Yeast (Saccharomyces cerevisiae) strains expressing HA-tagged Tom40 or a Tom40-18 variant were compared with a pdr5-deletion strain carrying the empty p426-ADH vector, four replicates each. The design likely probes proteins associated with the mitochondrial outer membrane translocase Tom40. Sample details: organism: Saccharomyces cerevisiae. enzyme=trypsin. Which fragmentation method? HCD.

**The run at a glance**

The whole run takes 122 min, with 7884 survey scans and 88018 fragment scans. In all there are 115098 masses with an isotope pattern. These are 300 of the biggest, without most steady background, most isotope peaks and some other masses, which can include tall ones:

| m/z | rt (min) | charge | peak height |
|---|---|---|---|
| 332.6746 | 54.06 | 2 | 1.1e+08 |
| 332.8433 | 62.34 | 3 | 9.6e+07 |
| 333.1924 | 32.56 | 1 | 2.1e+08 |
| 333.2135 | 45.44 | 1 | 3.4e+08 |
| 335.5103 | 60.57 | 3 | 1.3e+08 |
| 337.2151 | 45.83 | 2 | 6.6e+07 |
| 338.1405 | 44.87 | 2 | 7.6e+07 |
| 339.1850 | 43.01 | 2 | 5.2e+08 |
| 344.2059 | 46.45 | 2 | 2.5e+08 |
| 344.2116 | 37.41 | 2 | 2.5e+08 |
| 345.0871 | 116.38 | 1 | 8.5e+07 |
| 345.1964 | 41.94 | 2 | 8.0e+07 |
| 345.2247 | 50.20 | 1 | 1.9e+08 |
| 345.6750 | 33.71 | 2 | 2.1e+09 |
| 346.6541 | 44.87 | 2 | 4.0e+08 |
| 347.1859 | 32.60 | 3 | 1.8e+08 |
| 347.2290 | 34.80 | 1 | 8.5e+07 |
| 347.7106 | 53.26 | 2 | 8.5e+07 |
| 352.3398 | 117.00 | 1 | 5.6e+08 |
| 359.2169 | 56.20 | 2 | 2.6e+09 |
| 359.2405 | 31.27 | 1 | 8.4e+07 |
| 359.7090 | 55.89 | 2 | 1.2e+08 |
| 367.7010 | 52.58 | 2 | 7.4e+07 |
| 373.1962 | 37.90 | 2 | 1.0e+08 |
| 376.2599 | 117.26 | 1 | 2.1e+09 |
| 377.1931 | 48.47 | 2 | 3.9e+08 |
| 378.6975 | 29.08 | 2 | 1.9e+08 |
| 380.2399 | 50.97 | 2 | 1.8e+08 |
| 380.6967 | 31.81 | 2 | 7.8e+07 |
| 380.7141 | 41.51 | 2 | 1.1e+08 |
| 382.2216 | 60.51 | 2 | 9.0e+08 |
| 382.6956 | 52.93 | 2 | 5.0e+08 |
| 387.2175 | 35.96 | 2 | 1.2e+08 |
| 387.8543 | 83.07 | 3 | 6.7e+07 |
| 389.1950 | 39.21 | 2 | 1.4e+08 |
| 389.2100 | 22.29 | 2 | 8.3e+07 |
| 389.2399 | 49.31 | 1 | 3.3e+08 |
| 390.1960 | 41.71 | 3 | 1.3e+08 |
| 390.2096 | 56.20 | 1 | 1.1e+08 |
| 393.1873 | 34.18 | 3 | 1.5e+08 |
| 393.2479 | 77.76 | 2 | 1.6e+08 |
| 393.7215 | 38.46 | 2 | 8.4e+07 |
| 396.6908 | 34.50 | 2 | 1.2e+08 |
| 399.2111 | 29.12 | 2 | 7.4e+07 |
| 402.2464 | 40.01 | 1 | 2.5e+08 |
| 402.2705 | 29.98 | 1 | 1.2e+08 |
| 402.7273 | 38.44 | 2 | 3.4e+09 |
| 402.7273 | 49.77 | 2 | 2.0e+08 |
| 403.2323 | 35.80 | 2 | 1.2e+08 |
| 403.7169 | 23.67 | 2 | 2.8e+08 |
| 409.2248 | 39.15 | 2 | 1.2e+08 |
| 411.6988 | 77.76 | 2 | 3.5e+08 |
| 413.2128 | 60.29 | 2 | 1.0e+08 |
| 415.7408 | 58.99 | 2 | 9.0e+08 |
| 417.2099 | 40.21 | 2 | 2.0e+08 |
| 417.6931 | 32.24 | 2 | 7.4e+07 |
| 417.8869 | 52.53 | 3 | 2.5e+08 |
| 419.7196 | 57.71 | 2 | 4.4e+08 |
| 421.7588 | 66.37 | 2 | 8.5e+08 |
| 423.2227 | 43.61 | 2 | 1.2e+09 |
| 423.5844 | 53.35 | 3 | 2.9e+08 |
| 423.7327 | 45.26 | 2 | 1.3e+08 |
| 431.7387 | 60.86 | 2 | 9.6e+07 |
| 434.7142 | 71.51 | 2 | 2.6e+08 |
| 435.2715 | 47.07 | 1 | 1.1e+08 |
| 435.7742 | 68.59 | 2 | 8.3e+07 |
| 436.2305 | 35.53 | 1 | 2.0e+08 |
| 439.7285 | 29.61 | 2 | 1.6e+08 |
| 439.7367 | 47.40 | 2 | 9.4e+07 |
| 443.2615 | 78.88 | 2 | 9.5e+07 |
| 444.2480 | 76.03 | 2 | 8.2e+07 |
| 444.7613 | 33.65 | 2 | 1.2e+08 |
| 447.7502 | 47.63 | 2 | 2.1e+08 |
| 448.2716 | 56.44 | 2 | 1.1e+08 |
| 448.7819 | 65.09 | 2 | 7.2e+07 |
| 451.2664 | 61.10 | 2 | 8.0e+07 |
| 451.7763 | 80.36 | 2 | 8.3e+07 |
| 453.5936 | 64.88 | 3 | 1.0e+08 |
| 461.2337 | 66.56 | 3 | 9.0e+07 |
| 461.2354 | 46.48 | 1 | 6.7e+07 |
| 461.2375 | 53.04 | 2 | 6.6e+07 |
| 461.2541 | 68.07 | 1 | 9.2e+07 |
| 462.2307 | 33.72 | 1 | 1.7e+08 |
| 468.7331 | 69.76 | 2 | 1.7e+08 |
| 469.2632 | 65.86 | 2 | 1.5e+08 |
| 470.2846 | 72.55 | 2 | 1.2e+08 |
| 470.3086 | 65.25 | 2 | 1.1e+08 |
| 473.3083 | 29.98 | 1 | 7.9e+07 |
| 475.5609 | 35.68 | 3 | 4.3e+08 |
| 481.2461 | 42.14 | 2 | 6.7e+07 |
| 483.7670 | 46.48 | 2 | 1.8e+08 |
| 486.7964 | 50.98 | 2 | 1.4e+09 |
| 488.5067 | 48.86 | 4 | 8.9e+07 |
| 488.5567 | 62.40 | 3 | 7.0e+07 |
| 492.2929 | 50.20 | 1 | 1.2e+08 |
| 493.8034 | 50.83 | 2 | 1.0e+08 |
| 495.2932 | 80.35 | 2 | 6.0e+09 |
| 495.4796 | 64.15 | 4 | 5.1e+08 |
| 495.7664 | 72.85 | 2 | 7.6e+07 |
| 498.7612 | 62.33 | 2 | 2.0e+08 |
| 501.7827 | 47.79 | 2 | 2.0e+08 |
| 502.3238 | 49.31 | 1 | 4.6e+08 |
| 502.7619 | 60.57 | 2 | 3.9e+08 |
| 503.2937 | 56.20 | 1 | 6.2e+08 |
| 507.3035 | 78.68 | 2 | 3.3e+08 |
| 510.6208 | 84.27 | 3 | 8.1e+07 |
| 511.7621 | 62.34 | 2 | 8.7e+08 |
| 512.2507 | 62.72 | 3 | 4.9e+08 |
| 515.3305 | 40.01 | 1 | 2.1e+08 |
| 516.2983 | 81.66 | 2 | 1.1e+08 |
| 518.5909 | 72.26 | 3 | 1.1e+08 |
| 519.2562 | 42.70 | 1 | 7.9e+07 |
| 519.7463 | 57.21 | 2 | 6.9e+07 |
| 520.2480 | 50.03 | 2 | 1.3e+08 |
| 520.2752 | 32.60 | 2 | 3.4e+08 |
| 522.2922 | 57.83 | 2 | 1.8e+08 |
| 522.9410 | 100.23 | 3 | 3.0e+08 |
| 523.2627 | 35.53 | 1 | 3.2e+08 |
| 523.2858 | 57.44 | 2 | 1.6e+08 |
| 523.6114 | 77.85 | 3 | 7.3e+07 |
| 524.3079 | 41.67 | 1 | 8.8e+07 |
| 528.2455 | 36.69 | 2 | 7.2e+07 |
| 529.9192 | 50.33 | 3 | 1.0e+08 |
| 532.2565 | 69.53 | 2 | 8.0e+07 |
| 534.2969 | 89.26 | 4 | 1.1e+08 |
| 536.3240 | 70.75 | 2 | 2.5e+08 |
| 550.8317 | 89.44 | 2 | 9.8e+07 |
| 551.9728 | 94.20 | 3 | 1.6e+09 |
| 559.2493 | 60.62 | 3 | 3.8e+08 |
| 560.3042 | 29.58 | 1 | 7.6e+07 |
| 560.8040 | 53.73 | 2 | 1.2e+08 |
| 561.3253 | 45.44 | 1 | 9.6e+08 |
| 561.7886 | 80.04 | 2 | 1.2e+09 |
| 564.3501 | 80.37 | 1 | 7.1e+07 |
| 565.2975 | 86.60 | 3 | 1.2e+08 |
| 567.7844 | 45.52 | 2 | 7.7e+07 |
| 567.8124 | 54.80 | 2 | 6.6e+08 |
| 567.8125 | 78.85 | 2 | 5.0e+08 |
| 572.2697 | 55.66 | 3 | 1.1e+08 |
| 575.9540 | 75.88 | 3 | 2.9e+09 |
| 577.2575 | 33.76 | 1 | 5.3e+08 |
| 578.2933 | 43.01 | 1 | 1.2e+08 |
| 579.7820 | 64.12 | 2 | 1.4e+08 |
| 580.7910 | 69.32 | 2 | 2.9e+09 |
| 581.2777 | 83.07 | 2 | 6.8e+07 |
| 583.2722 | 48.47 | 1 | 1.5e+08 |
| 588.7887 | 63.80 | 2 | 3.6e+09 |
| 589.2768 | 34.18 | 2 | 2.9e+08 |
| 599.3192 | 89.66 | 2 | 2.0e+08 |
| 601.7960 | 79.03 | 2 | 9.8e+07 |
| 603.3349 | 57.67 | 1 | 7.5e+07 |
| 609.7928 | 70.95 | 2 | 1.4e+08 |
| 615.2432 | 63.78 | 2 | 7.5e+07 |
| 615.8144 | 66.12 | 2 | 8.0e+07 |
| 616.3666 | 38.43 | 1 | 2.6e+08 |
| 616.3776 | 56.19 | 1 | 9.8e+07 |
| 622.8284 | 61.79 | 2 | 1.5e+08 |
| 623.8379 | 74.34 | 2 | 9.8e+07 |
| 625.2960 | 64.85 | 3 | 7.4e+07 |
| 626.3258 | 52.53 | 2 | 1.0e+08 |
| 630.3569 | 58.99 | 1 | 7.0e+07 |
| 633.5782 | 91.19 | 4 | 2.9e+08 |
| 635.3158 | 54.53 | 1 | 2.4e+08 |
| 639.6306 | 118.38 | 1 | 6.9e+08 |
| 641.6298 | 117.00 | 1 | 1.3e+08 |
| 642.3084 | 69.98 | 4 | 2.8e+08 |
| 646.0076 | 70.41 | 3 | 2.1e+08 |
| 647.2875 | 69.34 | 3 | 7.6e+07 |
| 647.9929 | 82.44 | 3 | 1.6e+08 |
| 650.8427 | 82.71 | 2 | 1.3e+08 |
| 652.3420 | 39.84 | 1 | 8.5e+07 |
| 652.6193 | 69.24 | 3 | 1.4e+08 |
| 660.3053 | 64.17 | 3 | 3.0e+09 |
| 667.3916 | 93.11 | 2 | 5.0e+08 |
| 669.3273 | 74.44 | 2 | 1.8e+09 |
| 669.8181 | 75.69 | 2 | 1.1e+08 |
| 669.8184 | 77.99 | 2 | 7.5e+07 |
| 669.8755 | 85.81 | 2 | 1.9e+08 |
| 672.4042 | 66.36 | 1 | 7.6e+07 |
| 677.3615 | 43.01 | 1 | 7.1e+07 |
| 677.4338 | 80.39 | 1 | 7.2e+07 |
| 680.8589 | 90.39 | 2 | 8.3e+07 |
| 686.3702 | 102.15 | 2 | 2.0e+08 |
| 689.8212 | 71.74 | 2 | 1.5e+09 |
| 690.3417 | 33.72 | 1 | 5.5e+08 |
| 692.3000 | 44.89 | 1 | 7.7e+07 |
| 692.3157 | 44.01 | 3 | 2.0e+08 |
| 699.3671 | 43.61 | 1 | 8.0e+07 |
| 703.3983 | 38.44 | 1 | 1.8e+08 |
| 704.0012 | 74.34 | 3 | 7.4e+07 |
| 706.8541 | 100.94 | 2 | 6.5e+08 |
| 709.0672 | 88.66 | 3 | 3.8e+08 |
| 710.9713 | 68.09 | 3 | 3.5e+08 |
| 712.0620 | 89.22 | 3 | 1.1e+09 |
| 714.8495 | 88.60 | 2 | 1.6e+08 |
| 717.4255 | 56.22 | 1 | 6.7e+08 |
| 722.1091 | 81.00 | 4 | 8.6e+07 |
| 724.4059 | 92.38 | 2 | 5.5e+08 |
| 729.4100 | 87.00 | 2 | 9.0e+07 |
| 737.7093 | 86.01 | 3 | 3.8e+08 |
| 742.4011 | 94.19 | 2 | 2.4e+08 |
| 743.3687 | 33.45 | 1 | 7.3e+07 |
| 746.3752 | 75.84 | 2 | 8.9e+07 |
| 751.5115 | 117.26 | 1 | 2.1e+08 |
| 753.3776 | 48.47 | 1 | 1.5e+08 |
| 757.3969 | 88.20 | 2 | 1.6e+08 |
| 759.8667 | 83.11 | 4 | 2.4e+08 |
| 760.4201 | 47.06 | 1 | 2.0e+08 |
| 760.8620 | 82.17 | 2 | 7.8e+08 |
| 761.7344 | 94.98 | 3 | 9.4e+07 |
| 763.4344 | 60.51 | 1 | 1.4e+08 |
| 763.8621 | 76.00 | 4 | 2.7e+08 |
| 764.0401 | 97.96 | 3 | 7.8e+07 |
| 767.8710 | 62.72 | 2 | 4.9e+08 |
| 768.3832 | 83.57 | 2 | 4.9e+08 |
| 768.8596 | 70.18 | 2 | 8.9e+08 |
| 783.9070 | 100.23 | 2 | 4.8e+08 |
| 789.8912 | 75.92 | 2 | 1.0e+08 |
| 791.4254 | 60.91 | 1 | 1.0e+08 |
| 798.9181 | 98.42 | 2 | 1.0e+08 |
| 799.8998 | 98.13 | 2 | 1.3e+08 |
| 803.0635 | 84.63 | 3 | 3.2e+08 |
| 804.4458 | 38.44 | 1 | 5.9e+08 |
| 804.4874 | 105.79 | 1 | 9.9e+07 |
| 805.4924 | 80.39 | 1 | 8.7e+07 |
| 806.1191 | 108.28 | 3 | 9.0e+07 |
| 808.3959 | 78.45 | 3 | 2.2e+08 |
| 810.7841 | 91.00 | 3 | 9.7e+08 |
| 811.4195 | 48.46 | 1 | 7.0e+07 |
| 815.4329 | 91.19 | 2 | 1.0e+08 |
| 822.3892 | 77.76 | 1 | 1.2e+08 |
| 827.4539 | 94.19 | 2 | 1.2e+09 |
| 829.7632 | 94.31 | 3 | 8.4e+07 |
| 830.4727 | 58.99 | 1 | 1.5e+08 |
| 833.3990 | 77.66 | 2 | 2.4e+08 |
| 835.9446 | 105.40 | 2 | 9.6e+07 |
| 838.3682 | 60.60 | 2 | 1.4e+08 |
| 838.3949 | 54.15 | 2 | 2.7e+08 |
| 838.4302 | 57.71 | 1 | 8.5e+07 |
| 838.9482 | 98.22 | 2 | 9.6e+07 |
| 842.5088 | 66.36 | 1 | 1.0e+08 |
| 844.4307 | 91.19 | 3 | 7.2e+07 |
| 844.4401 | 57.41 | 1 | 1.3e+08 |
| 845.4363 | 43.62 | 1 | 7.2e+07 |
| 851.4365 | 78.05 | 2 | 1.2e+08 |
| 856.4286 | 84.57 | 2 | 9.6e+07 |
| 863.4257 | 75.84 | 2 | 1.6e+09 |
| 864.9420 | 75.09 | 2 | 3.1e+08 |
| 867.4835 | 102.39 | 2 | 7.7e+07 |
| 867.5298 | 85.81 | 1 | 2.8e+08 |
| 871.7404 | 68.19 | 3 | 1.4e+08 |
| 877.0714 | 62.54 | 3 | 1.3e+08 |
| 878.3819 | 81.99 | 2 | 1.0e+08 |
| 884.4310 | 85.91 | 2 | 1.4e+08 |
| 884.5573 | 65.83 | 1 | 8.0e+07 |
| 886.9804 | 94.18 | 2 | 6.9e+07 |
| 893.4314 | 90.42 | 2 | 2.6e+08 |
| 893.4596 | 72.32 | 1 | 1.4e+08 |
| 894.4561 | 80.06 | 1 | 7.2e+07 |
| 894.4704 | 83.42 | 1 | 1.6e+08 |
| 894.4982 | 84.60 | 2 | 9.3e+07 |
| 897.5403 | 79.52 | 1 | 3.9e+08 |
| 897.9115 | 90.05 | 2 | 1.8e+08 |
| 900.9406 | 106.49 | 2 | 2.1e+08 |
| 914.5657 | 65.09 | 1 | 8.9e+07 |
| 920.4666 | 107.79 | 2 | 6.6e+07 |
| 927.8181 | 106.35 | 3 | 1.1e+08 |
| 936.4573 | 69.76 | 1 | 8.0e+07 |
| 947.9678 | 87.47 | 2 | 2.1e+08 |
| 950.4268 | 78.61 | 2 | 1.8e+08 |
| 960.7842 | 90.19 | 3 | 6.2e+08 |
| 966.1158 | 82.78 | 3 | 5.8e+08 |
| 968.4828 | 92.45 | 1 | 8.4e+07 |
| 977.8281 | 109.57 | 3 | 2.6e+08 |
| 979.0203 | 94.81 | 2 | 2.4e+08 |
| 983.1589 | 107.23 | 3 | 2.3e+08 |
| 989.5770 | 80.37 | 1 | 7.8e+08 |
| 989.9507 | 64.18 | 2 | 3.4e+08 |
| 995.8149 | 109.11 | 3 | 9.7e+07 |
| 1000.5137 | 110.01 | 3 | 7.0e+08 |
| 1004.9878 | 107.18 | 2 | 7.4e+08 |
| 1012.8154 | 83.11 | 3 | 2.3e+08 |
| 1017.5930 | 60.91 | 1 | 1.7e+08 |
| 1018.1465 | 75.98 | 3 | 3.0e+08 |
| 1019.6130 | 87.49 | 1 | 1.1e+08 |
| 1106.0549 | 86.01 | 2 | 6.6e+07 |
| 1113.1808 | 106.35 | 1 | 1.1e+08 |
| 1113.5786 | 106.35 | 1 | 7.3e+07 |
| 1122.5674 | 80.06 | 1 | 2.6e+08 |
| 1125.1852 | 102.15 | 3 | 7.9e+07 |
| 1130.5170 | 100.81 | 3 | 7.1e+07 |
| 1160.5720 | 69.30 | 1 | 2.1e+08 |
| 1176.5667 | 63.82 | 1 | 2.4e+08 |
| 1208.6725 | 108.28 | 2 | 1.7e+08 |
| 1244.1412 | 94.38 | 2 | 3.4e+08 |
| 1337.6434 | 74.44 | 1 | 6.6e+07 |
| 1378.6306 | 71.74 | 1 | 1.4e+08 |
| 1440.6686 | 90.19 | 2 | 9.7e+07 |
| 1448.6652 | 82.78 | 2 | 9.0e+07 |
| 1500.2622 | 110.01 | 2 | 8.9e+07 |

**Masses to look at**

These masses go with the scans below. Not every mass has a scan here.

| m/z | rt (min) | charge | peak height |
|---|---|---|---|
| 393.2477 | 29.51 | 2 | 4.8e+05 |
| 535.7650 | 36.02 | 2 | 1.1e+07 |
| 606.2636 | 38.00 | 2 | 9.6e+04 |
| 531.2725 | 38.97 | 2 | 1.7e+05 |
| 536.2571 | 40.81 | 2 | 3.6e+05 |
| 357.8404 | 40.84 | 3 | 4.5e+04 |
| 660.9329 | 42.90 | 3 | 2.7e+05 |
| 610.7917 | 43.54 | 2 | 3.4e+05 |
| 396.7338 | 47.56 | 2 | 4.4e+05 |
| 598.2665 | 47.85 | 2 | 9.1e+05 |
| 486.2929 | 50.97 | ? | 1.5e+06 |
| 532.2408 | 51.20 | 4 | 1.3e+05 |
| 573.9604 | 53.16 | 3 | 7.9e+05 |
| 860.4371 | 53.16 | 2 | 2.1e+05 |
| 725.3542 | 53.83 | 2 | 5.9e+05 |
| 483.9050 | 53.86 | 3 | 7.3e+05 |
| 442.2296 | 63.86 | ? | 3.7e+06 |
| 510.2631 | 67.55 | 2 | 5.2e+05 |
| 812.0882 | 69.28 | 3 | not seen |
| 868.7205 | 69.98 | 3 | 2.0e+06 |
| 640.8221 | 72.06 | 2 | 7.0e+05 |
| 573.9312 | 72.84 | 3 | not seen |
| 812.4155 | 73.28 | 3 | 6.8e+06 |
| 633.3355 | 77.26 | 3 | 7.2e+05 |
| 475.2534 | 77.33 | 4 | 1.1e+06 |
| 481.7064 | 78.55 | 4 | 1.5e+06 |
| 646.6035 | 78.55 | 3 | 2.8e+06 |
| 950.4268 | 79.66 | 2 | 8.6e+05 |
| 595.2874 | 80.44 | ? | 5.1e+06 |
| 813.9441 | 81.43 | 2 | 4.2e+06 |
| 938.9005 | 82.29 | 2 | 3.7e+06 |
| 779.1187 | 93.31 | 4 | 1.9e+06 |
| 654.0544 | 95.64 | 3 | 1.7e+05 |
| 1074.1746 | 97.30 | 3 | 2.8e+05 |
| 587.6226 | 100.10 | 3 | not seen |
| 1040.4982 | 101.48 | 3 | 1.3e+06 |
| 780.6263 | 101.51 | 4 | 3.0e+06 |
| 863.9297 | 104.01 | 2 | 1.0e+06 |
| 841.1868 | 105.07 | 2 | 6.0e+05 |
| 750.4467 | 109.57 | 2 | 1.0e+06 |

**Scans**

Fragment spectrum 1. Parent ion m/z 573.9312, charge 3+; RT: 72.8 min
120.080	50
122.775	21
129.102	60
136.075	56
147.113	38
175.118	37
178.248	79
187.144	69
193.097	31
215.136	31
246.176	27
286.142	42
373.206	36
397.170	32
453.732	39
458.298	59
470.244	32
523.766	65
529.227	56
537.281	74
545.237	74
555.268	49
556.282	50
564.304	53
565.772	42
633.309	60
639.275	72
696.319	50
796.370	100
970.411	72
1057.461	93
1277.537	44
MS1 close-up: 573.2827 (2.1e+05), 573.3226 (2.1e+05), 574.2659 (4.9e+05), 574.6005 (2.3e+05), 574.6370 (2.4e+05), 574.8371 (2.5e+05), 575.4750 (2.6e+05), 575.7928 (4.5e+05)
Assignment: ITDLGYSC[+71.0371]YYSHAR
How sure: probable
Labelled peaks: 175.118 (y1), 470.244 (y4), 633.309 (y5), 796.370 (y6), 970.411 (y7), 1057.461 (y8), 529.227 (y8 2+), 1277.537 (y10), 639.275 (y10 2+), 215.136 (b2), 187.144 (a2), 136.075 (immonium Y)

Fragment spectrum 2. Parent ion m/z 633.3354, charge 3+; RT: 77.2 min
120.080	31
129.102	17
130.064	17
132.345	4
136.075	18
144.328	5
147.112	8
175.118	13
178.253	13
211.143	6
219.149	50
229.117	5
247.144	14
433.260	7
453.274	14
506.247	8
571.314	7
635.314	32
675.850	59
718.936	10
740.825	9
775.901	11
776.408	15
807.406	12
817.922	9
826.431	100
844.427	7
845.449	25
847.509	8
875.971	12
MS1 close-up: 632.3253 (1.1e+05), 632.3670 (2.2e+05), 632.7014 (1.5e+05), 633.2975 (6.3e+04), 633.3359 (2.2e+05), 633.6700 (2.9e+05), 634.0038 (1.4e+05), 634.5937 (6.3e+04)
Assignment: FVTSLPHRDPIPFSER
How sure: probable
Labelled peaks: 175.118 (y1), 635.314 (y5), 845.449 (y7), 675.850 (y11 2+), 775.901 (y13 2+), 826.431 (y14 2+), 875.971 (y15 2+), 247.144 (b2), 817.922 (y14-NH3 2+), 219.149 (a2), 211.143 (LP internal), 506.247 (PHRD internal), 120.080 (immonium F), 776.408 (y13 2+ isotope)

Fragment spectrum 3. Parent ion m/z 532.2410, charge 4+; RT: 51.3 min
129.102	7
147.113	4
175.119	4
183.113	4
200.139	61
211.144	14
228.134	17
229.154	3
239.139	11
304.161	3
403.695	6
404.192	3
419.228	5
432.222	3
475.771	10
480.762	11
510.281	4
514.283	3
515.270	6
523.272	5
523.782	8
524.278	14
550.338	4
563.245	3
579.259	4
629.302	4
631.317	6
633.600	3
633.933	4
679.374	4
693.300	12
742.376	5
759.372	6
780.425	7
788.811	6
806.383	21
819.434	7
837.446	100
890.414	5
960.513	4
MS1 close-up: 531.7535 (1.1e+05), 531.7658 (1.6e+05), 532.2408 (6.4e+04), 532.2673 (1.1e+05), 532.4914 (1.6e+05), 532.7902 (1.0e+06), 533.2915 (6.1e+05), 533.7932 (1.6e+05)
Assignment: VKPPQPGDESYEQDHDER
How sure: probable
Labelled peaks: 175.119 (y1), 304.161 (y2), 788.811 (y13 2+), 633.600 (y16 3+), 550.338 (b5), 819.434 (b8), 211.144 (b2-NH3), 633.933 (y16 3+ isotope)

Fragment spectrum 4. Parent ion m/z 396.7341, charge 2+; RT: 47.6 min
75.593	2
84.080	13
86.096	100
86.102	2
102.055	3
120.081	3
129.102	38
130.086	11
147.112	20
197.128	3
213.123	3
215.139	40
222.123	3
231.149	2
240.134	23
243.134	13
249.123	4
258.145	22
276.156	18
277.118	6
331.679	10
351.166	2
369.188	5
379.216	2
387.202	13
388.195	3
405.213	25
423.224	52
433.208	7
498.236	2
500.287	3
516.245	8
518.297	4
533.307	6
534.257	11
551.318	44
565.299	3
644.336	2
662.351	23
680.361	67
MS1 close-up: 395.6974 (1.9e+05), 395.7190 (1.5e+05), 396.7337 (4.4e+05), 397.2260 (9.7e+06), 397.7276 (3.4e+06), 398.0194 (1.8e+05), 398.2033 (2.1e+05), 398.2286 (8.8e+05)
Assignment: KVPFSSK
How sure: possible
Labelled peaks: 147.112 (y1), 565.299 (y5), 129.102 (y1-H2O), 130.086 (y1-NH3), 84.080 (immonium K-NH3), 120.081 (immonium F)

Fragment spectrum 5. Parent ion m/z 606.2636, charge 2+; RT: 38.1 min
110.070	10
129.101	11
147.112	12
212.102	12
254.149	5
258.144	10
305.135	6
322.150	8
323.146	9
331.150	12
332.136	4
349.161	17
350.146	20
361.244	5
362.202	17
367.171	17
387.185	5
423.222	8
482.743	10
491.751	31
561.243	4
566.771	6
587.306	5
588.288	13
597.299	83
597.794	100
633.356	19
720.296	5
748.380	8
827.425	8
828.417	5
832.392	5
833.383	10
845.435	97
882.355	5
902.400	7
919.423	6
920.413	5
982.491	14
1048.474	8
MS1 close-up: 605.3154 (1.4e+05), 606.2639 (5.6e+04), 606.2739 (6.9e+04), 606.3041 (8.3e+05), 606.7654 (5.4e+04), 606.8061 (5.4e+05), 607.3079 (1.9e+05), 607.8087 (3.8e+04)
Assignment: ESIANNSSDM[Oxidation]K
How sure: possible
Labelled peaks: 147.112 (y1), 882.355 (y8), 129.101 (y1-H2O)

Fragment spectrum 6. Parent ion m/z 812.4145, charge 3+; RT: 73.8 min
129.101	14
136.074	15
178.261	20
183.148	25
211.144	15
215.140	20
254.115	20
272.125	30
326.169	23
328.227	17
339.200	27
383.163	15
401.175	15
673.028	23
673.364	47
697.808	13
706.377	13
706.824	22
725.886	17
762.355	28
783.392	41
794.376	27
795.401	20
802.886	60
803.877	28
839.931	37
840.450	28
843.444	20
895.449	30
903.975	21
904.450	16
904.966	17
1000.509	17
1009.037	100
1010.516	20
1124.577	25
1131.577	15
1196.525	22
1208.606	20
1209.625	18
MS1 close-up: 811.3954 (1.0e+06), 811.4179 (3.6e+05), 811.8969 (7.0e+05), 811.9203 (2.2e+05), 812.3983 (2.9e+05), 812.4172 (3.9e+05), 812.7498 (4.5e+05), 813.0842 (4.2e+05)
Assignment: STTEPIQLN[Deamidated]NKHDLHLRPGTY
How sure: likely
Also possible: STTEPIQLNN[Deamidated]KHDLHLRPGTY [unlikely]
The site of the modification is ambiguous.
Labelled peaks (top candidate): 706.377 (y6), 843.444 (y7), 1208.606 (y10), 725.886 (y12 2+), 783.392 (y13 2+), 839.931 (y14 2+), 903.975 (y15 2+), 1009.037 (y17 2+), 895.449 (y15-NH3 2+), 1000.509 (y17-NH3 2+), 272.125 (b3-H2O), 1209.625 (b11-H2O), 339.200 (PIQ internal), 136.074 (immonium Y)

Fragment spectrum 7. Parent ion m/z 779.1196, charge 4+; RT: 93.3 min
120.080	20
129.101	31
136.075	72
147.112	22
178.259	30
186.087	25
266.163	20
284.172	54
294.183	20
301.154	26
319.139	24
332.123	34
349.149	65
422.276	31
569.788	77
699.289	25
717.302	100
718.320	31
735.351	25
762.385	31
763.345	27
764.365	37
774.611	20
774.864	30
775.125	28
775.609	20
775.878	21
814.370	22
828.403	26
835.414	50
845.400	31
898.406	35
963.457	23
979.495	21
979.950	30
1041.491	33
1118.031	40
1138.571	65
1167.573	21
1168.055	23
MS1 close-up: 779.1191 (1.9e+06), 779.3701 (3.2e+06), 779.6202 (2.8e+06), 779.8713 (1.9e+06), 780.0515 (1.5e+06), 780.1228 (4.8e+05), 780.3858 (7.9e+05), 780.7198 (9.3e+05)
Assignment: QGYLGNFVNNEIHYYYPPVKPQGC[+47.9847]HK
How sure: unlikely
Labelled peaks: 147.112 (y1), 284.172 (y2), 717.302 (y6), 845.400 (y7), 1138.571 (y10), 569.788 (y10 2+), 814.370 (y13 2+), 1118.031 (y18 2+), 1167.573 (y19 2+), 186.087 (b2), 349.149 (b3), 129.101 (y1-H2O), 266.163 (y2-H2O), 332.123 (b3-NH3), 763.345 (b7-NH3), 735.351 (b13-NH3 2+), 898.406 (b15-NH3 2+), 979.950 (b16-NH3 2+), 774.611 (precursor-H2O 4+), 774.864 (precursor-NH3 4+), 294.183 (PPV internal), 319.139 (GNF internal), 422.276 (PPVK internal), 120.080 (immonium F), 136.075 (immonium Y)

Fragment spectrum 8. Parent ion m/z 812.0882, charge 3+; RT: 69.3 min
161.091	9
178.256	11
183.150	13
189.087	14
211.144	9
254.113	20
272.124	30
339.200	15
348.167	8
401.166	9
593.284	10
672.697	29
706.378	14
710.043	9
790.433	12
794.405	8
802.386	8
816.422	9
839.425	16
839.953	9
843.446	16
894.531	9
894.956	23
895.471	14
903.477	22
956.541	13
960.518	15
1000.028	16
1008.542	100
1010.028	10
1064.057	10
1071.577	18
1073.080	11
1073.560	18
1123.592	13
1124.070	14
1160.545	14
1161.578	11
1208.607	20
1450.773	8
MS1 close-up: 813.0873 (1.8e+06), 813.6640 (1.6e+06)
Assignment: STTEPIQLNNKHDLHLRPGTY
How sure: confident
Labelled peaks: 706.378 (y6), 843.446 (y7), 956.541 (y8), 1071.577 (y9), 1208.607 (y10), 1450.773 (y12), 903.477 (y15 2+), 1008.542 (y17 2+), 1073.080 (y18 2+), 1123.592 (y19 2+), 189.087 (b2), 894.956 (y15-NH3 2+), 1000.028 (y17-NH3 2+), 1064.057 (y18-H2O 2+), 272.124 (b3-H2O), 401.166 (b4-H2O), 161.091 (a2), 183.150 (PI-CO internal), 211.144 (PI internal)

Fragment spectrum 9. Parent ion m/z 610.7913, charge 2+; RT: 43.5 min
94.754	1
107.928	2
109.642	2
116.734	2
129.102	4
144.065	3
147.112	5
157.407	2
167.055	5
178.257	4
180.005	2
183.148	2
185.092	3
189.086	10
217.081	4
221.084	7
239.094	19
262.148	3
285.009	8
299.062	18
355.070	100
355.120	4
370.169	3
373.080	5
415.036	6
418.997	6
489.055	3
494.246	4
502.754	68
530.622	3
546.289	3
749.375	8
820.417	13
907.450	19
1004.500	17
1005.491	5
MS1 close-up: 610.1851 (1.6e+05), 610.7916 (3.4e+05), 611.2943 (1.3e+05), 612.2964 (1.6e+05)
Assignment: DTPSANNSSSIK
How sure: probable
Labelled peaks: 147.112 (y1), 749.375 (y7), 820.417 (y8), 907.450 (y9), 1004.500 (y10), 502.754 (y10 2+), 217.081 (b2), 129.102 (y1-H2O), 494.246 (y10-NH3 2+), 189.086 (a2), 370.169 (PSAN internal)

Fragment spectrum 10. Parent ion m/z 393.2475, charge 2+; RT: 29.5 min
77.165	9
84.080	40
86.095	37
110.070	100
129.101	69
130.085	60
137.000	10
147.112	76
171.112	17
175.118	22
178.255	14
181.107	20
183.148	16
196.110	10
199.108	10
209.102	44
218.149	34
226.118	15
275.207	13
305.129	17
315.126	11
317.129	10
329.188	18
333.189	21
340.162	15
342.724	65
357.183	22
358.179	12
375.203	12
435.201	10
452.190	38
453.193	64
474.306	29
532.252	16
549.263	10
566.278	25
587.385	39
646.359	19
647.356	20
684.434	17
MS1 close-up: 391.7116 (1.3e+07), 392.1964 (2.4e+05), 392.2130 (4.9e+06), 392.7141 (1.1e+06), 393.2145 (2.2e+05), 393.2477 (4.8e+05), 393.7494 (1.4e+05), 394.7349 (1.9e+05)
Assignment: TPLAQKK
How sure: probable
Labelled peaks: 147.112 (y1), 275.207 (y2), 474.306 (y4), 587.385 (y5), 684.434 (y6), 342.724 (y6 2+), 199.108 (b2), 129.101 (y1-H2O), 130.085 (y1-NH3), 171.112 (a2), 84.080 (immonium K-NH3), 86.095 (immonium L/I)

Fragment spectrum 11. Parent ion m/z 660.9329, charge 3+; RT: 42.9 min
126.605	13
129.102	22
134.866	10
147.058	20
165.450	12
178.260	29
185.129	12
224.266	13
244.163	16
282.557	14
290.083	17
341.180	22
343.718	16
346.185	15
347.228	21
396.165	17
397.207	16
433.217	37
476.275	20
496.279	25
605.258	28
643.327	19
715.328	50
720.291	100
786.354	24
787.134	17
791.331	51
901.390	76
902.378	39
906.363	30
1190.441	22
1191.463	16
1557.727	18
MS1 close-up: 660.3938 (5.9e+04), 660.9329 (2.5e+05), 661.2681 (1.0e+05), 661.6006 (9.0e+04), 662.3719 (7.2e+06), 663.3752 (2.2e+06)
Assignment: KVDADADADC[+71.0371]DAN[+0.9840]GDSNGR
How sure: probable
Labelled peaks: 346.185 (y3), 433.217 (y4), 605.258 (y6), 720.291 (y7), 791.331 (y8), 396.165 (y8 2+), 906.363 (y9), 715.328 (b7), 786.354 (b8), 901.390 (b9), 1190.441 (b11), 397.207 (b4-NH3), 290.083 (DC[+71.0371] internal)

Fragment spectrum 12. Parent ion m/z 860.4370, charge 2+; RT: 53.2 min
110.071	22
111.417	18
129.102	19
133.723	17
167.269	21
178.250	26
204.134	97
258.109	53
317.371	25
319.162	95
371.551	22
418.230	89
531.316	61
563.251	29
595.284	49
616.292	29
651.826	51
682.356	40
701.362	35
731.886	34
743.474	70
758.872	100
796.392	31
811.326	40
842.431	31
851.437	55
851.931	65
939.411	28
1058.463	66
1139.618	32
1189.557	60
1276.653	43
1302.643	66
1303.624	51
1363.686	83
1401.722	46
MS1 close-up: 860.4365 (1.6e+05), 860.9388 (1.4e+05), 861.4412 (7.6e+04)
Assignment: AGEVSHDDKHIIVDGK
How sure: confident
Labelled peaks: 204.134 (y2), 319.162 (y3), 418.230 (y4), 531.316 (y5), 1139.618 (y10), 1276.653 (y11), 1363.686 (y12), 682.356 (y12 2+), 731.886 (y13 2+), 258.109 (b3), 811.326 (b8), 939.411 (b9), 1189.557 (b11), 595.284 (b11 2+), 1302.643 (b12), 651.826 (b12 2+), 1401.722 (b13), 701.362 (b13 2+), 758.872 (b14 2+), 129.102 (y1-H2O), 563.251 (b6-H2O), 1058.463 (b10-H2O), 851.437 (precursor-H2O 2+), 851.931 (precursor-NH3 2+), 110.071 (immonium H)

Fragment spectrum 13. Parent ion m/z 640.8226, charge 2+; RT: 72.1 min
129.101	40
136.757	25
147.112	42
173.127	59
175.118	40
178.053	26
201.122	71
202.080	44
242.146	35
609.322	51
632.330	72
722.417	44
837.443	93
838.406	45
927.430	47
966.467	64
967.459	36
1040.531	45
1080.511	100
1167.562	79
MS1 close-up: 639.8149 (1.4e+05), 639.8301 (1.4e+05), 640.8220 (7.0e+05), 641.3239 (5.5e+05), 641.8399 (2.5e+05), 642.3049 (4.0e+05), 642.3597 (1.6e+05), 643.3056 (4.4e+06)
Assignment: LSNEDLAYVEK
How sure: confident
Labelled peaks: 147.112 (y1), 609.322 (y5), 722.417 (y6), 837.443 (y7), 966.467 (y8), 1080.511 (y9), 1167.562 (y10), 201.122 (b2), 129.101 (y1-H2O), 173.127 (a2), 202.080 (SN internal)

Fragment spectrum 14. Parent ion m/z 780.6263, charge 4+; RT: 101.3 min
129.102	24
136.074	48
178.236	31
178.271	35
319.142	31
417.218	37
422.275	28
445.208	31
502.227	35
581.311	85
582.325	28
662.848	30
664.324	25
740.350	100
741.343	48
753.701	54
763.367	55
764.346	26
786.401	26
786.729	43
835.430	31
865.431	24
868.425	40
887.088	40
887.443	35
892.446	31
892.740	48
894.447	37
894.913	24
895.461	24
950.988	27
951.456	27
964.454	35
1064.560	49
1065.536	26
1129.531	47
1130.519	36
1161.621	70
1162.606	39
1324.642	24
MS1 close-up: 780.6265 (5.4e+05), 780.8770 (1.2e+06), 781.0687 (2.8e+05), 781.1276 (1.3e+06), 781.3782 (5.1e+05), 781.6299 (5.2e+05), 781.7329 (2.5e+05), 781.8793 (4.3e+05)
Assignment: [-17.0265]-QGYLGNFVNNEIHYYYPPVKPQGC[+71.0371]HK
How sure: probable
Labelled peaks: 740.350 (y6), 1064.560 (y9), 1161.621 (y10), 581.311 (y10 2+), 662.848 (y11 2+), 894.447 (y14 2+), 950.988 (y15 2+), 1129.531 (y18 2+), 786.401 (y19 3+), 892.446 (y22 3+), 445.208 (b4), 502.227 (b5), 129.102 (y1-H2O), 319.142 (GNF internal), 422.275 (PPVK internal), 136.074 (immonium Y), 786.729 (y19 3+ isotope)

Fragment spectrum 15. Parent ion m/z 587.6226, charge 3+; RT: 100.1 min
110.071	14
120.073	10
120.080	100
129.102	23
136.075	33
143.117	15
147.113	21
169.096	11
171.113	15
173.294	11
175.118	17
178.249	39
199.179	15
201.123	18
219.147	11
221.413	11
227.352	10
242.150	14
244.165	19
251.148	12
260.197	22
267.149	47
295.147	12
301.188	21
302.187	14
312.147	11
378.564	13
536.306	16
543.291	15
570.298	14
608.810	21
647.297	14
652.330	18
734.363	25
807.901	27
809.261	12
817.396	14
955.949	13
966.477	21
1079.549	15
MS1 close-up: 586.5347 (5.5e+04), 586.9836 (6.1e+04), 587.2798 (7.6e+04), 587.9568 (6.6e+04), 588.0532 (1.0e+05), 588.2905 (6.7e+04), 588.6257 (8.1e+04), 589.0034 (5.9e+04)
Assignment: FFYSHLDSLDFELK
How sure: confident
Labelled peaks: 147.113 (y1), 260.197 (y2), 536.306 (y4), 966.477 (y8), 1079.549 (y9), 608.810 (y10 2+), 652.330 (y11 2+), 295.147 (b2), 129.102 (y1-H2O), 267.149 (a2), 201.123 (SL internal), 251.148 (HL internal), 110.071 (immonium H), 120.080 (immonium F), 136.075 (immonium Y)

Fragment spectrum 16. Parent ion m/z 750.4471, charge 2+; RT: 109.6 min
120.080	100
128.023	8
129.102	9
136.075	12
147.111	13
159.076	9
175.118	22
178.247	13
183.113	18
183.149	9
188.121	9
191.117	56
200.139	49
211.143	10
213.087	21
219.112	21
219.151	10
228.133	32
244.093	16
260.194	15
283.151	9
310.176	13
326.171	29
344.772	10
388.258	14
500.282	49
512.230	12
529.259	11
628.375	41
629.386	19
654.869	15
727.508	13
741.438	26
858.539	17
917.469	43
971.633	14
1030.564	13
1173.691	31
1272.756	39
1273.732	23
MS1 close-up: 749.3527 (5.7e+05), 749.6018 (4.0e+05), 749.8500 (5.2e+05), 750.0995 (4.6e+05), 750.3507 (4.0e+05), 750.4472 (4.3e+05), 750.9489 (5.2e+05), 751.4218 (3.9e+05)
Assignment: QVVSDLMLLLQLK
How sure: confident
Labelled peaks: 147.111 (y1), 260.194 (y2), 388.258 (y3), 727.508 (y6), 858.539 (y7), 971.633 (y8), 1173.691 (y10), 1272.756 (y11), 228.133 (b2), 529.259 (b5), 129.102 (y1-H2O), 628.375 (y11-NH3 2+), 310.176 (b3-NH3), 512.230 (b5-NH3), 200.139 (a2), 741.438 (precursor-H2O 2+)

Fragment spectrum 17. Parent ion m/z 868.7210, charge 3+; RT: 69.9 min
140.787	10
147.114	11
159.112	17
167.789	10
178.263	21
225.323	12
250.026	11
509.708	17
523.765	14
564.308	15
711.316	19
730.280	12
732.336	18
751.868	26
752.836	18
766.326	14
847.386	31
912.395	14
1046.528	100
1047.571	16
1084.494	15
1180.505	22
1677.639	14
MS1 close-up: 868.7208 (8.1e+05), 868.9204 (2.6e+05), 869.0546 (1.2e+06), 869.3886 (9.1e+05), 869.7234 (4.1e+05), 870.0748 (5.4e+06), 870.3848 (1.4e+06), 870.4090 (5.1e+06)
Assignment: not identified

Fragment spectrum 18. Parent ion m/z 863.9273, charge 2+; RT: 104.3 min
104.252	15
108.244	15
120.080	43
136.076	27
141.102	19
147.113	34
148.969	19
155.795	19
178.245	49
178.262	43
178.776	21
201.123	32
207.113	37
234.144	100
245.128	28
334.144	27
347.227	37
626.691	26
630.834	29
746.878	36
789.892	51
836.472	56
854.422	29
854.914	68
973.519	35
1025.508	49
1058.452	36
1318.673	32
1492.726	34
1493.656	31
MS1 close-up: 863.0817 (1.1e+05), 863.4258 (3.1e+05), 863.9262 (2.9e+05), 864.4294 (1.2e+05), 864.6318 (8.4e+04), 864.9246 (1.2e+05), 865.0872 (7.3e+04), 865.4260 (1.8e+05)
Assignment: unassigned

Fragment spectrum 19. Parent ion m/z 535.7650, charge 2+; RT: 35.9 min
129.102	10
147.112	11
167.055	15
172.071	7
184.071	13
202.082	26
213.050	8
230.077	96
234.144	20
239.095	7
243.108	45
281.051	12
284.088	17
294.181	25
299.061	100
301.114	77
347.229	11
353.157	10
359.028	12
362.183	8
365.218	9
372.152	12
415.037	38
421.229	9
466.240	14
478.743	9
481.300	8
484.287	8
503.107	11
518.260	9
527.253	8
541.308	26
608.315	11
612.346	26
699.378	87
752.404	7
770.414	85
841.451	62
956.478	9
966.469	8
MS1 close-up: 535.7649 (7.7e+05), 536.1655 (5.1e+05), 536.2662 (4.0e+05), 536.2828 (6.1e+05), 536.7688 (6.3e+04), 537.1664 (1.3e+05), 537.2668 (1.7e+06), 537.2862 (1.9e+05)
Assignment: NDAASAGHISK
How sure: confident
Labelled peaks: 147.112 (y1), 234.144 (y2), 347.229 (y3), 484.287 (y4), 541.308 (y5), 612.346 (y6), 699.378 (y7), 770.414 (y8), 841.451 (y9), 421.229 (y9 2+), 956.478 (y10), 478.743 (y10 2+), 230.077 (b2), 301.114 (b3), 372.152 (b4), 129.102 (y1-H2O), 752.404 (y8-H2O), 213.050 (b2-NH3), 284.088 (b3-NH3), 202.082 (a2), 527.253 (precursor-NH3 2+), 353.157 (SAGH internal)

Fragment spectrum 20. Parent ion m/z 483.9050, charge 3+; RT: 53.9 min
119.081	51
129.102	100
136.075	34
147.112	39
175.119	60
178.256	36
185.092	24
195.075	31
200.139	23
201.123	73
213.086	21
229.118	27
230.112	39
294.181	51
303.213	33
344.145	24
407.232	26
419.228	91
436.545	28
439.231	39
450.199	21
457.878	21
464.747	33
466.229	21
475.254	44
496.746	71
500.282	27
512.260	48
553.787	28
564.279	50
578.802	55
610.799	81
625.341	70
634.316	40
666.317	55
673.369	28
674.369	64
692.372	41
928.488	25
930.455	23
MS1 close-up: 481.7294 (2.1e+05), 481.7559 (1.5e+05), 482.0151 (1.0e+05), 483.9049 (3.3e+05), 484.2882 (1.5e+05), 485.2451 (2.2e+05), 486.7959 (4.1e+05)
Assignment: TQDIDNAKEM[Oxidation]LR
How sure: confident
Labelled peaks: 175.119 (y1), 564.279 (y4), 692.372 (y5), 439.231 (y7 2+), 496.746 (y8 2+), 610.799 (y10 2+), 230.112 (b2), 500.282 (y4-CH4SO), 674.369 (y5-H2O), 407.232 (y7-CH4SO 2+), 928.488 (y8-CH4SO), 464.747 (y8-CH4SO 2+), 578.802 (y10-CH4SO 2+), 666.317 (y11-NH3 2+), 213.086 (b2-NH3), 344.145 (DID internal)

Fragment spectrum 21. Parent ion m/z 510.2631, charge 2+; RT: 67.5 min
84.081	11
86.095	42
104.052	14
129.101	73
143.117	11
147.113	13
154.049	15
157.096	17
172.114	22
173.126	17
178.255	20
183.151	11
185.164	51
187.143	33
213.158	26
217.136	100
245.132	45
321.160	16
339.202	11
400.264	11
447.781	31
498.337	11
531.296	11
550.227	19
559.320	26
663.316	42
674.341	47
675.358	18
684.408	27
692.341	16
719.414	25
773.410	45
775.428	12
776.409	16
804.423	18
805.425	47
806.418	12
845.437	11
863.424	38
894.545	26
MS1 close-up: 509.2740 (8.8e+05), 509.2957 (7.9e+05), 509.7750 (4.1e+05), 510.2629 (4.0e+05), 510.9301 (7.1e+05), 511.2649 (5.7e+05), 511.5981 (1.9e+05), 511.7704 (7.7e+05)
Assignment: GVSILNDC[+71.0371]K
How sure: probable
Labelled peaks: 147.113 (y1), 321.160 (y2), 550.227 (y4), 663.316 (y5), 776.409 (y6), 863.424 (y7), 157.096 (b2), 339.202 (b4-H2O), 129.101 (a2), 84.081 (immonium K-NH3), 86.095 (immonium L/I)

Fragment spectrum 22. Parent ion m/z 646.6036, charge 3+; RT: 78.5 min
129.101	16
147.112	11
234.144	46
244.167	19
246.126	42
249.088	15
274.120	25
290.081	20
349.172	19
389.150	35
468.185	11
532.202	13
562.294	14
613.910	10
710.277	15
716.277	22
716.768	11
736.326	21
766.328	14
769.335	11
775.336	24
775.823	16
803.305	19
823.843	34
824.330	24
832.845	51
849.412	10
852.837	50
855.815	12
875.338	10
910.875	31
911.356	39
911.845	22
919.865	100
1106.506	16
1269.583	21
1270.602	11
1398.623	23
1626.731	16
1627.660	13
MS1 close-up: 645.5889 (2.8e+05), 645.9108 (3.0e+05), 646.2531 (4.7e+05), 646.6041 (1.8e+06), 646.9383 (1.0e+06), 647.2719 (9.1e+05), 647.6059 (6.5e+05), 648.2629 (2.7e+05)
Assignment: VC[Propionamide]DIEYEQLC[Propionamide]NVDSK + a calcium ion in place of two protons (+37.947 Da) (site open)
How sure: possible
Labelled peaks: 147.112 (y1), 234.144 (y2), 349.172 (y3), 562.294 (y5), 736.326 (y6), 849.412 (y7), 1106.506 (y9), 1269.583 (y10), 775.336 (y12 2+), 832.845 (y13 2+), 919.865 (y14 2+), 274.120 (b2), 389.150 (b3), 129.101 (y1-H2O), 710.277 (y11-NH3 2+), 766.328 (y12-H2O 2+), 823.843 (y13-H2O 2+), 824.330 (y13-NH3 2+), 910.875 (y14-H2O 2+), 911.356 (y14-NH3 2+), 246.126 (a2), 290.081 (C[+71.0371]D internal)

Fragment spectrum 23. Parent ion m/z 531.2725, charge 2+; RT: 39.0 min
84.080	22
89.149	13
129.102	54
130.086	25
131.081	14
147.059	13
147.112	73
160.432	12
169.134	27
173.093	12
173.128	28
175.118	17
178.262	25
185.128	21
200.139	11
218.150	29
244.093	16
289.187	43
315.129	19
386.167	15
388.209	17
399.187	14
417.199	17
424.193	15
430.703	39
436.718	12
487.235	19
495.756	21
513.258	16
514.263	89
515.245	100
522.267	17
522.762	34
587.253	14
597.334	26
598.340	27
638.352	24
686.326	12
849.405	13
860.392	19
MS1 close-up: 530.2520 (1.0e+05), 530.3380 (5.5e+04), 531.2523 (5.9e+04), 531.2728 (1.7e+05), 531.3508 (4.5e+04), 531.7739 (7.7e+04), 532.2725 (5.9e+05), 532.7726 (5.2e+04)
Assignment: ATNHYVSAAK
How sure: confident
Labelled peaks: 147.112 (y1), 218.150 (y2), 289.187 (y3), 638.352 (y6), 388.209 (y7 2+), 495.756 (y9 2+), 173.093 (b2), 424.193 (b4), 587.253 (b5), 686.326 (b6), 129.102 (y1-H2O), 130.086 (y1-NH3), 200.139 (y2-H2O), 436.718 (y8-NH3 2+), 487.235 (y9-NH3 2+), 522.267 (precursor-H2O 2+), 522.762 (precursor-NH3 2+), 84.080 (immonium K-NH3)

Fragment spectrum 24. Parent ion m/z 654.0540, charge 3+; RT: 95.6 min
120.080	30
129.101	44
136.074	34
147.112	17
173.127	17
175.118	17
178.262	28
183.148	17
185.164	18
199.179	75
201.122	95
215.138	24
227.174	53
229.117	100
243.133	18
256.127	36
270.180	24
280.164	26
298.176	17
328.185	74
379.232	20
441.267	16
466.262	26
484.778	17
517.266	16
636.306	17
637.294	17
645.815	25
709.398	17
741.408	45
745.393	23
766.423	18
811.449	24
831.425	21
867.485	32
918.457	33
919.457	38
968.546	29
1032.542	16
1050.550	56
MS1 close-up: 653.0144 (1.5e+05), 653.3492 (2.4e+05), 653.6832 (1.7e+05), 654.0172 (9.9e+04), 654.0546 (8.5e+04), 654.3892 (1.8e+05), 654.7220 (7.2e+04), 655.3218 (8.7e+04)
Assignment: no confident match

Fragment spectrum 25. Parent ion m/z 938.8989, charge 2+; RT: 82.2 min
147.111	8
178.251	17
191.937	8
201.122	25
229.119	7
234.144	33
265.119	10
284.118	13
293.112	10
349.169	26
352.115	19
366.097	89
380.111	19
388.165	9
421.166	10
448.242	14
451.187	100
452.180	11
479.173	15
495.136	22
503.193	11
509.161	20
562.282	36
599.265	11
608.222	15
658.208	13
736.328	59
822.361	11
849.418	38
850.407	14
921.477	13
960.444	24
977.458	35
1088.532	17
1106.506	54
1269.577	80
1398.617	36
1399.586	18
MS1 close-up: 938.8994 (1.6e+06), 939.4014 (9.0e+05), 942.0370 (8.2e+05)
Assignment: VC[+47.9847]DIEYEQLC[+71.0371]NVDSK
How sure: possible
Labelled peaks: 147.111 (y1), 234.144 (y2), 349.169 (y3), 448.242 (y4), 562.282 (y5), 736.328 (y6), 849.418 (y7), 977.458 (y8), 1106.506 (y9), 1269.577 (y10), 1398.617 (y11), 366.097 (b3), 479.173 (b4), 608.222 (b5), 960.444 (y8-NH3), 451.187 (a4), 201.122 (DI-CO internal), 229.119 (DI internal), 265.119 (EY-CO internal), 293.112 (EY internal), 380.111 (C[+47.9847]DI internal), 388.165 (C[+71.0371]NV internal), 503.193 (C[+71.0371]NVD internal)

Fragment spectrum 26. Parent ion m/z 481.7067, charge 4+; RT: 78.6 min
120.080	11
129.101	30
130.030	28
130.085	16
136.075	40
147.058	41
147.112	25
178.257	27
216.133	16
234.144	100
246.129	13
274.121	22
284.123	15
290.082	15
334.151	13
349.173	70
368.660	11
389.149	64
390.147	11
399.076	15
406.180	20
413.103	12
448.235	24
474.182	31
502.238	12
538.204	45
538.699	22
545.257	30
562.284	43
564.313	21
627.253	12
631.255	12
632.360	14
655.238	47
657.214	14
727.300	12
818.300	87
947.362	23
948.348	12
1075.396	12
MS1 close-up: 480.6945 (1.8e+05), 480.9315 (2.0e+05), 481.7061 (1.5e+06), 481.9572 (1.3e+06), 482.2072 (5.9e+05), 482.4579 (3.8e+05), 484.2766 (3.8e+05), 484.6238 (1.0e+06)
Assignment: VC[Propionamide]DIEYEQLC[Propionamide]NVDSK, carrying an aluminium ion in place of three protons (+23.958 Da) at an undetermined site
How sure: possible
Labelled peaks: 147.112 (y1), 234.144 (y2), 349.173 (y3), 448.235 (y4), 562.284 (y5), 274.121 (b2), 389.149 (b3), 502.238 (b4), 655.238 (b5), 818.300 (b6), 1075.396 (b8), 129.101 (y1-H2O), 130.085 (y1-NH3), 216.133 (y2-H2O), 545.257 (y5-NH3), 246.129 (a2), 290.082 (C[+71.0371]D internal), 136.075 (immonium Y)

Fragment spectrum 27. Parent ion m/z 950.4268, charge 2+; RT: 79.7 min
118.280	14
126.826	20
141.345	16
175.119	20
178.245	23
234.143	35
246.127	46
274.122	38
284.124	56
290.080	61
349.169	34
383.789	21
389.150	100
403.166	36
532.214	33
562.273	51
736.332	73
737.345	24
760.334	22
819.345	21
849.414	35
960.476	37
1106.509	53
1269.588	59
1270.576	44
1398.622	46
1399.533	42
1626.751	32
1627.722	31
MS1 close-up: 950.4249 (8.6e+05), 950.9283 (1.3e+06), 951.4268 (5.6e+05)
Assignment: VC[+71.0371]DIEYEQLC[+71.0371]NVDSK
How sure: probable
Labelled peaks: 234.143 (y2), 349.169 (y3), 562.273 (y5), 736.332 (y6), 849.414 (y7), 1106.509 (y9), 1269.588 (y10), 1398.622 (y11), 1626.751 (y13), 274.122 (b2), 389.150 (b3), 246.127 (a2), 290.080 (C[+71.0371]D internal), 403.166 (C[+71.0371]DI internal)

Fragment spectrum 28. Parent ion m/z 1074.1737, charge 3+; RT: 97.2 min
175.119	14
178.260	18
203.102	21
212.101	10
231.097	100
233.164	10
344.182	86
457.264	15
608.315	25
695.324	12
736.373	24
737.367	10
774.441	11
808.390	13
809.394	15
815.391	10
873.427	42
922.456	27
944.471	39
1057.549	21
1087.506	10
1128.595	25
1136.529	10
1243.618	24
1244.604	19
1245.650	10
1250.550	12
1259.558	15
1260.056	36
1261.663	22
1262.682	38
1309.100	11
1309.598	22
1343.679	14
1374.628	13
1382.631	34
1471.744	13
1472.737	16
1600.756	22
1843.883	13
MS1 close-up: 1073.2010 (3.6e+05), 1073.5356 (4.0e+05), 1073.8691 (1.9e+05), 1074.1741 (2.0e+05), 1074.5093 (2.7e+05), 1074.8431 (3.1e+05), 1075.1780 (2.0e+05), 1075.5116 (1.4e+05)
Assignment: TELIFVDDNSQDGSVEEVDALAHQGYNVR
How sure: confident
Labelled peaks: 175.119 (y1), 608.315 (y5), 736.373 (y6), 873.427 (y7), 944.471 (y8), 1057.549 (y9), 1128.595 (y10), 1243.618 (y11), 1471.744 (y13), 1600.756 (y14), 1843.883 (y17), 922.456 (y17 2+), 1087.506 (y20 2+), 1259.558 (y23 2+), 1309.100 (y24 2+), 1382.631 (y25 2+), 231.097 (b2), 344.182 (b3), 457.264 (b4), 1250.550 (y23-H2O 2+), 1244.604 (b11-H2O), 203.102 (a2), 1260.056 (y23 2+ isotope), 1309.598 (y24 2+ isotope), 1472.737 (y13 isotope)

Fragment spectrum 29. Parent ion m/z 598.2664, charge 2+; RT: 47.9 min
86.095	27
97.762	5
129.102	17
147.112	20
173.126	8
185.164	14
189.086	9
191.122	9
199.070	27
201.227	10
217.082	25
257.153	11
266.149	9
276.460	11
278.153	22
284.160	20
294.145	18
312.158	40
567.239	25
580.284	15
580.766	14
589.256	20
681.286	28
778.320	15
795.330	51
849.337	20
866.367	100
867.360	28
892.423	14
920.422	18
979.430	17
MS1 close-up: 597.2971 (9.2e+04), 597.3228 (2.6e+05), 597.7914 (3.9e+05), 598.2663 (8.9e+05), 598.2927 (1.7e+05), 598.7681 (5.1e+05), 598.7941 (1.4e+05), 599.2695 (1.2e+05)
Assignment: ESIANNSSDMK
How sure: confident
Labelled peaks: 147.112 (y1), 278.153 (y2), 567.239 (y5), 681.286 (y6), 795.330 (y7), 866.367 (y8), 217.082 (b2), 129.102 (y1-H2O), 849.337 (y8-NH3), 199.070 (b2-H2O), 312.158 (b3-H2O), 189.086 (a2), 589.256 (precursor-H2O 2+), 86.095 (immonium L/I)

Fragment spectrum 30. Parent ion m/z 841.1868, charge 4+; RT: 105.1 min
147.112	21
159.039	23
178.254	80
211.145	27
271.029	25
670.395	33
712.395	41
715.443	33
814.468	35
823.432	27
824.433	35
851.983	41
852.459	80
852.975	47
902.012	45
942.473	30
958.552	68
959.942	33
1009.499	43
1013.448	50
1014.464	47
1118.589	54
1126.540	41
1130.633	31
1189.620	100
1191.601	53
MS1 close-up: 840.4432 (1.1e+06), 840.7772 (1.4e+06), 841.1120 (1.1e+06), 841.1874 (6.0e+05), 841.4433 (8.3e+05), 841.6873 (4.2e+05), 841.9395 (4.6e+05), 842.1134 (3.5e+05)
Assignment: RVGNVGEDDAIPEVSHAGDVSTTLQVVNELLK
How sure: possible
Labelled peaks: 147.112 (y1), 1118.589 (y21 2+), 1013.448 (b10), 1126.540 (b11), 959.942 (b19 2+)

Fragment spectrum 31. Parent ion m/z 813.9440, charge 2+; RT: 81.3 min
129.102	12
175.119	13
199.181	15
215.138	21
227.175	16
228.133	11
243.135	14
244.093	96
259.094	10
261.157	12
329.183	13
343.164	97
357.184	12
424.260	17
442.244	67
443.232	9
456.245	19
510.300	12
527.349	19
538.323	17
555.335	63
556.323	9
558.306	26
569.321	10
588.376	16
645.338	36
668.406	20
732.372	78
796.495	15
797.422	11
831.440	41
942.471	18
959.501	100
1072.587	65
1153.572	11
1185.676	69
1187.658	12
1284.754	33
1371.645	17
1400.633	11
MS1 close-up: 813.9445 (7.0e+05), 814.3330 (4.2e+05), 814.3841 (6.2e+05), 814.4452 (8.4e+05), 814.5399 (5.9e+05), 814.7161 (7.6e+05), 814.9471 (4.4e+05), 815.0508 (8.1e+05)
Assignment: DQVVLIQVSSPTANR
How sure: confident
Labelled peaks: 175.119 (y1), 558.306 (y5), 645.338 (y6), 732.372 (y7), 831.440 (y8), 959.501 (y9), 1072.587 (y10), 1185.676 (y11), 244.093 (b2), 343.164 (b3), 668.406 (b6), 942.471 (y9-NH3)

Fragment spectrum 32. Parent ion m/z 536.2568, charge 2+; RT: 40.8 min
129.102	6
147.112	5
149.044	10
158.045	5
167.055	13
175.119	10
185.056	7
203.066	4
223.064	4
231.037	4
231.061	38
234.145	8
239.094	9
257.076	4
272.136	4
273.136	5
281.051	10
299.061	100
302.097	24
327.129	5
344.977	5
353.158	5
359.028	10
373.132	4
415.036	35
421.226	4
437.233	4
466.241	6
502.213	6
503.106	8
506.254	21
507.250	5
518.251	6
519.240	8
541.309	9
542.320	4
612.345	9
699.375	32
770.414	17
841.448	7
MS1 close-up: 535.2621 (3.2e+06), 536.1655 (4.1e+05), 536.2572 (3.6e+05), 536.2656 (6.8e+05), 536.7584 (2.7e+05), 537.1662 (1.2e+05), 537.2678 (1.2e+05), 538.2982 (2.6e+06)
Compared with scan 19, the neutral mass is about 0.98 Da heavier. Recurring here: that scan's y1, y2, y5, y6, y7, y8, y9 and y9 2+. Moved by the same mass: that scan's b2 to 231.061, b3 to 302.097, b4 to 373.132.
Assignment: N[Deamidated]DAASAGHISK
How sure: probable
Labelled peaks: 147.112 (y1), 234.145 (y2), 541.309 (y5), 612.345 (y6), 699.375 (y7), 770.414 (y8), 841.448 (y9), 421.226 (y9 2+), 231.061 (b2), 302.097 (b3), 373.132 (b4), 129.102 (y1-H2O), 203.066 (a2), 353.158 (SAGH internal)

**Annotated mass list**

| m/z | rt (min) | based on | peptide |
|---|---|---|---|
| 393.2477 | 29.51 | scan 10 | TPLAQKK |
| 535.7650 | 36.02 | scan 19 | NDAASAGHISK |
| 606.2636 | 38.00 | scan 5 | ESIANNSSDM[Oxidation]K (uncertain) |
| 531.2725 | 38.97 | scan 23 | ATNHYVSAAK |
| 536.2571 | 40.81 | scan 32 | N[Deamidated]DAASAGHISK |
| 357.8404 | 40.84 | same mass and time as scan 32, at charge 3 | N[Deamidated]DAASAGHISK |
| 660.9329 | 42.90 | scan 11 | KVDADADADC[+71.0371]DAN[+0.9840]GDSNGR |
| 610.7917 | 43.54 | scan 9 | DTPSANNSSSIK |
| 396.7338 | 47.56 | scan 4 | KVPFSSK (uncertain) |
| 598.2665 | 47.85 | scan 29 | ESIANNSSDMK |
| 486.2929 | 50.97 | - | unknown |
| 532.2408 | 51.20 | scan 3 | VKPPQPGDESYEQDHDER |
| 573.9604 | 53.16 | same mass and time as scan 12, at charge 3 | AGEVSHDDKHIIVDGK |
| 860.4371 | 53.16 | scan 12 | AGEVSHDDKHIIVDGK |
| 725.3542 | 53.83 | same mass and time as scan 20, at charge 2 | TQDIDNAKEM[Oxidation]LR |
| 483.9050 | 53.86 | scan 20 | TQDIDNAKEM[Oxidation]LR |
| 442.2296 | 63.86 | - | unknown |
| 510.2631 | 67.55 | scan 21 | GVSILNDC[+71.0371]K |
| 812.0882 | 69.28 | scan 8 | STTEPIQLNNKHDLHLRPGTY |
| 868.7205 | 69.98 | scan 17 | unknown |
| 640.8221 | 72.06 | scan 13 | LSNEDLAYVEK |
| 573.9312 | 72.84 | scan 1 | ITDLGYSC[+71.0371]YYSHAR |
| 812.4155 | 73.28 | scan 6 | STTEPIQLN[Deamidated]NKHDLHLRPGTY (site uncertain) |
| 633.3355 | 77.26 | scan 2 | FVTSLPHRDPIPFSER |
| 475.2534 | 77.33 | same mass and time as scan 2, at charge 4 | FVTSLPHRDPIPFSER |
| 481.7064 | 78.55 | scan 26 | VC[Propionamide]DIEYEQLC[Propionamide]NVDSK, carrying an aluminium ion in place of three protons (+23.958 Da) at an undetermined site (only a guess) |
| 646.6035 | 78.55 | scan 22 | VC[Propionamide]DIEYEQLC[Propionamide]NVDSK with a calcium ion in place of two protons (+37.947 Da); the site is not settled (only a guess) |
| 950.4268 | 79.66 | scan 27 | VC[+71.0371]DIEYEQLC[+71.0371]NVDSK |
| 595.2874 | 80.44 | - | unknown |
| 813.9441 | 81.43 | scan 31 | DQVVLIQVSSPTANR |
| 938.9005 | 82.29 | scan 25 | VC[+47.9847]DIEYEQLC[+71.0371]NVDSK (only a guess) |
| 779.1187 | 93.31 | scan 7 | QGYLGNFVNNEIHYYYPPVKPQGC[+47.9847]HK (only a guess) |
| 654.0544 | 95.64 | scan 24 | unknown |
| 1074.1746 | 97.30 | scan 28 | TELIFVDDNSQDGSVEEVDALAHQGYNVR |
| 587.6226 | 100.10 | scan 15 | FFYSHLDSLDFELK |
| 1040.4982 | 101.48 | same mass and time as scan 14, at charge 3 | [-17.0265]-QGYLGNFVNNEIHYYYPPVKPQGC[+71.0371]HK |
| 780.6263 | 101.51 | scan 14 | [-17.0265]-QGYLGNFVNNEIHYYYPPVKPQGC[+71.0371]HK |
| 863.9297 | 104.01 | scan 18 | unknown |
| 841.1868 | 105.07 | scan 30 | RVGNVGEDDAIPEVSHAGDVSTTLQVVNELLK (uncertain) |
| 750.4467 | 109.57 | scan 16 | QVVSDLMLLLQLK |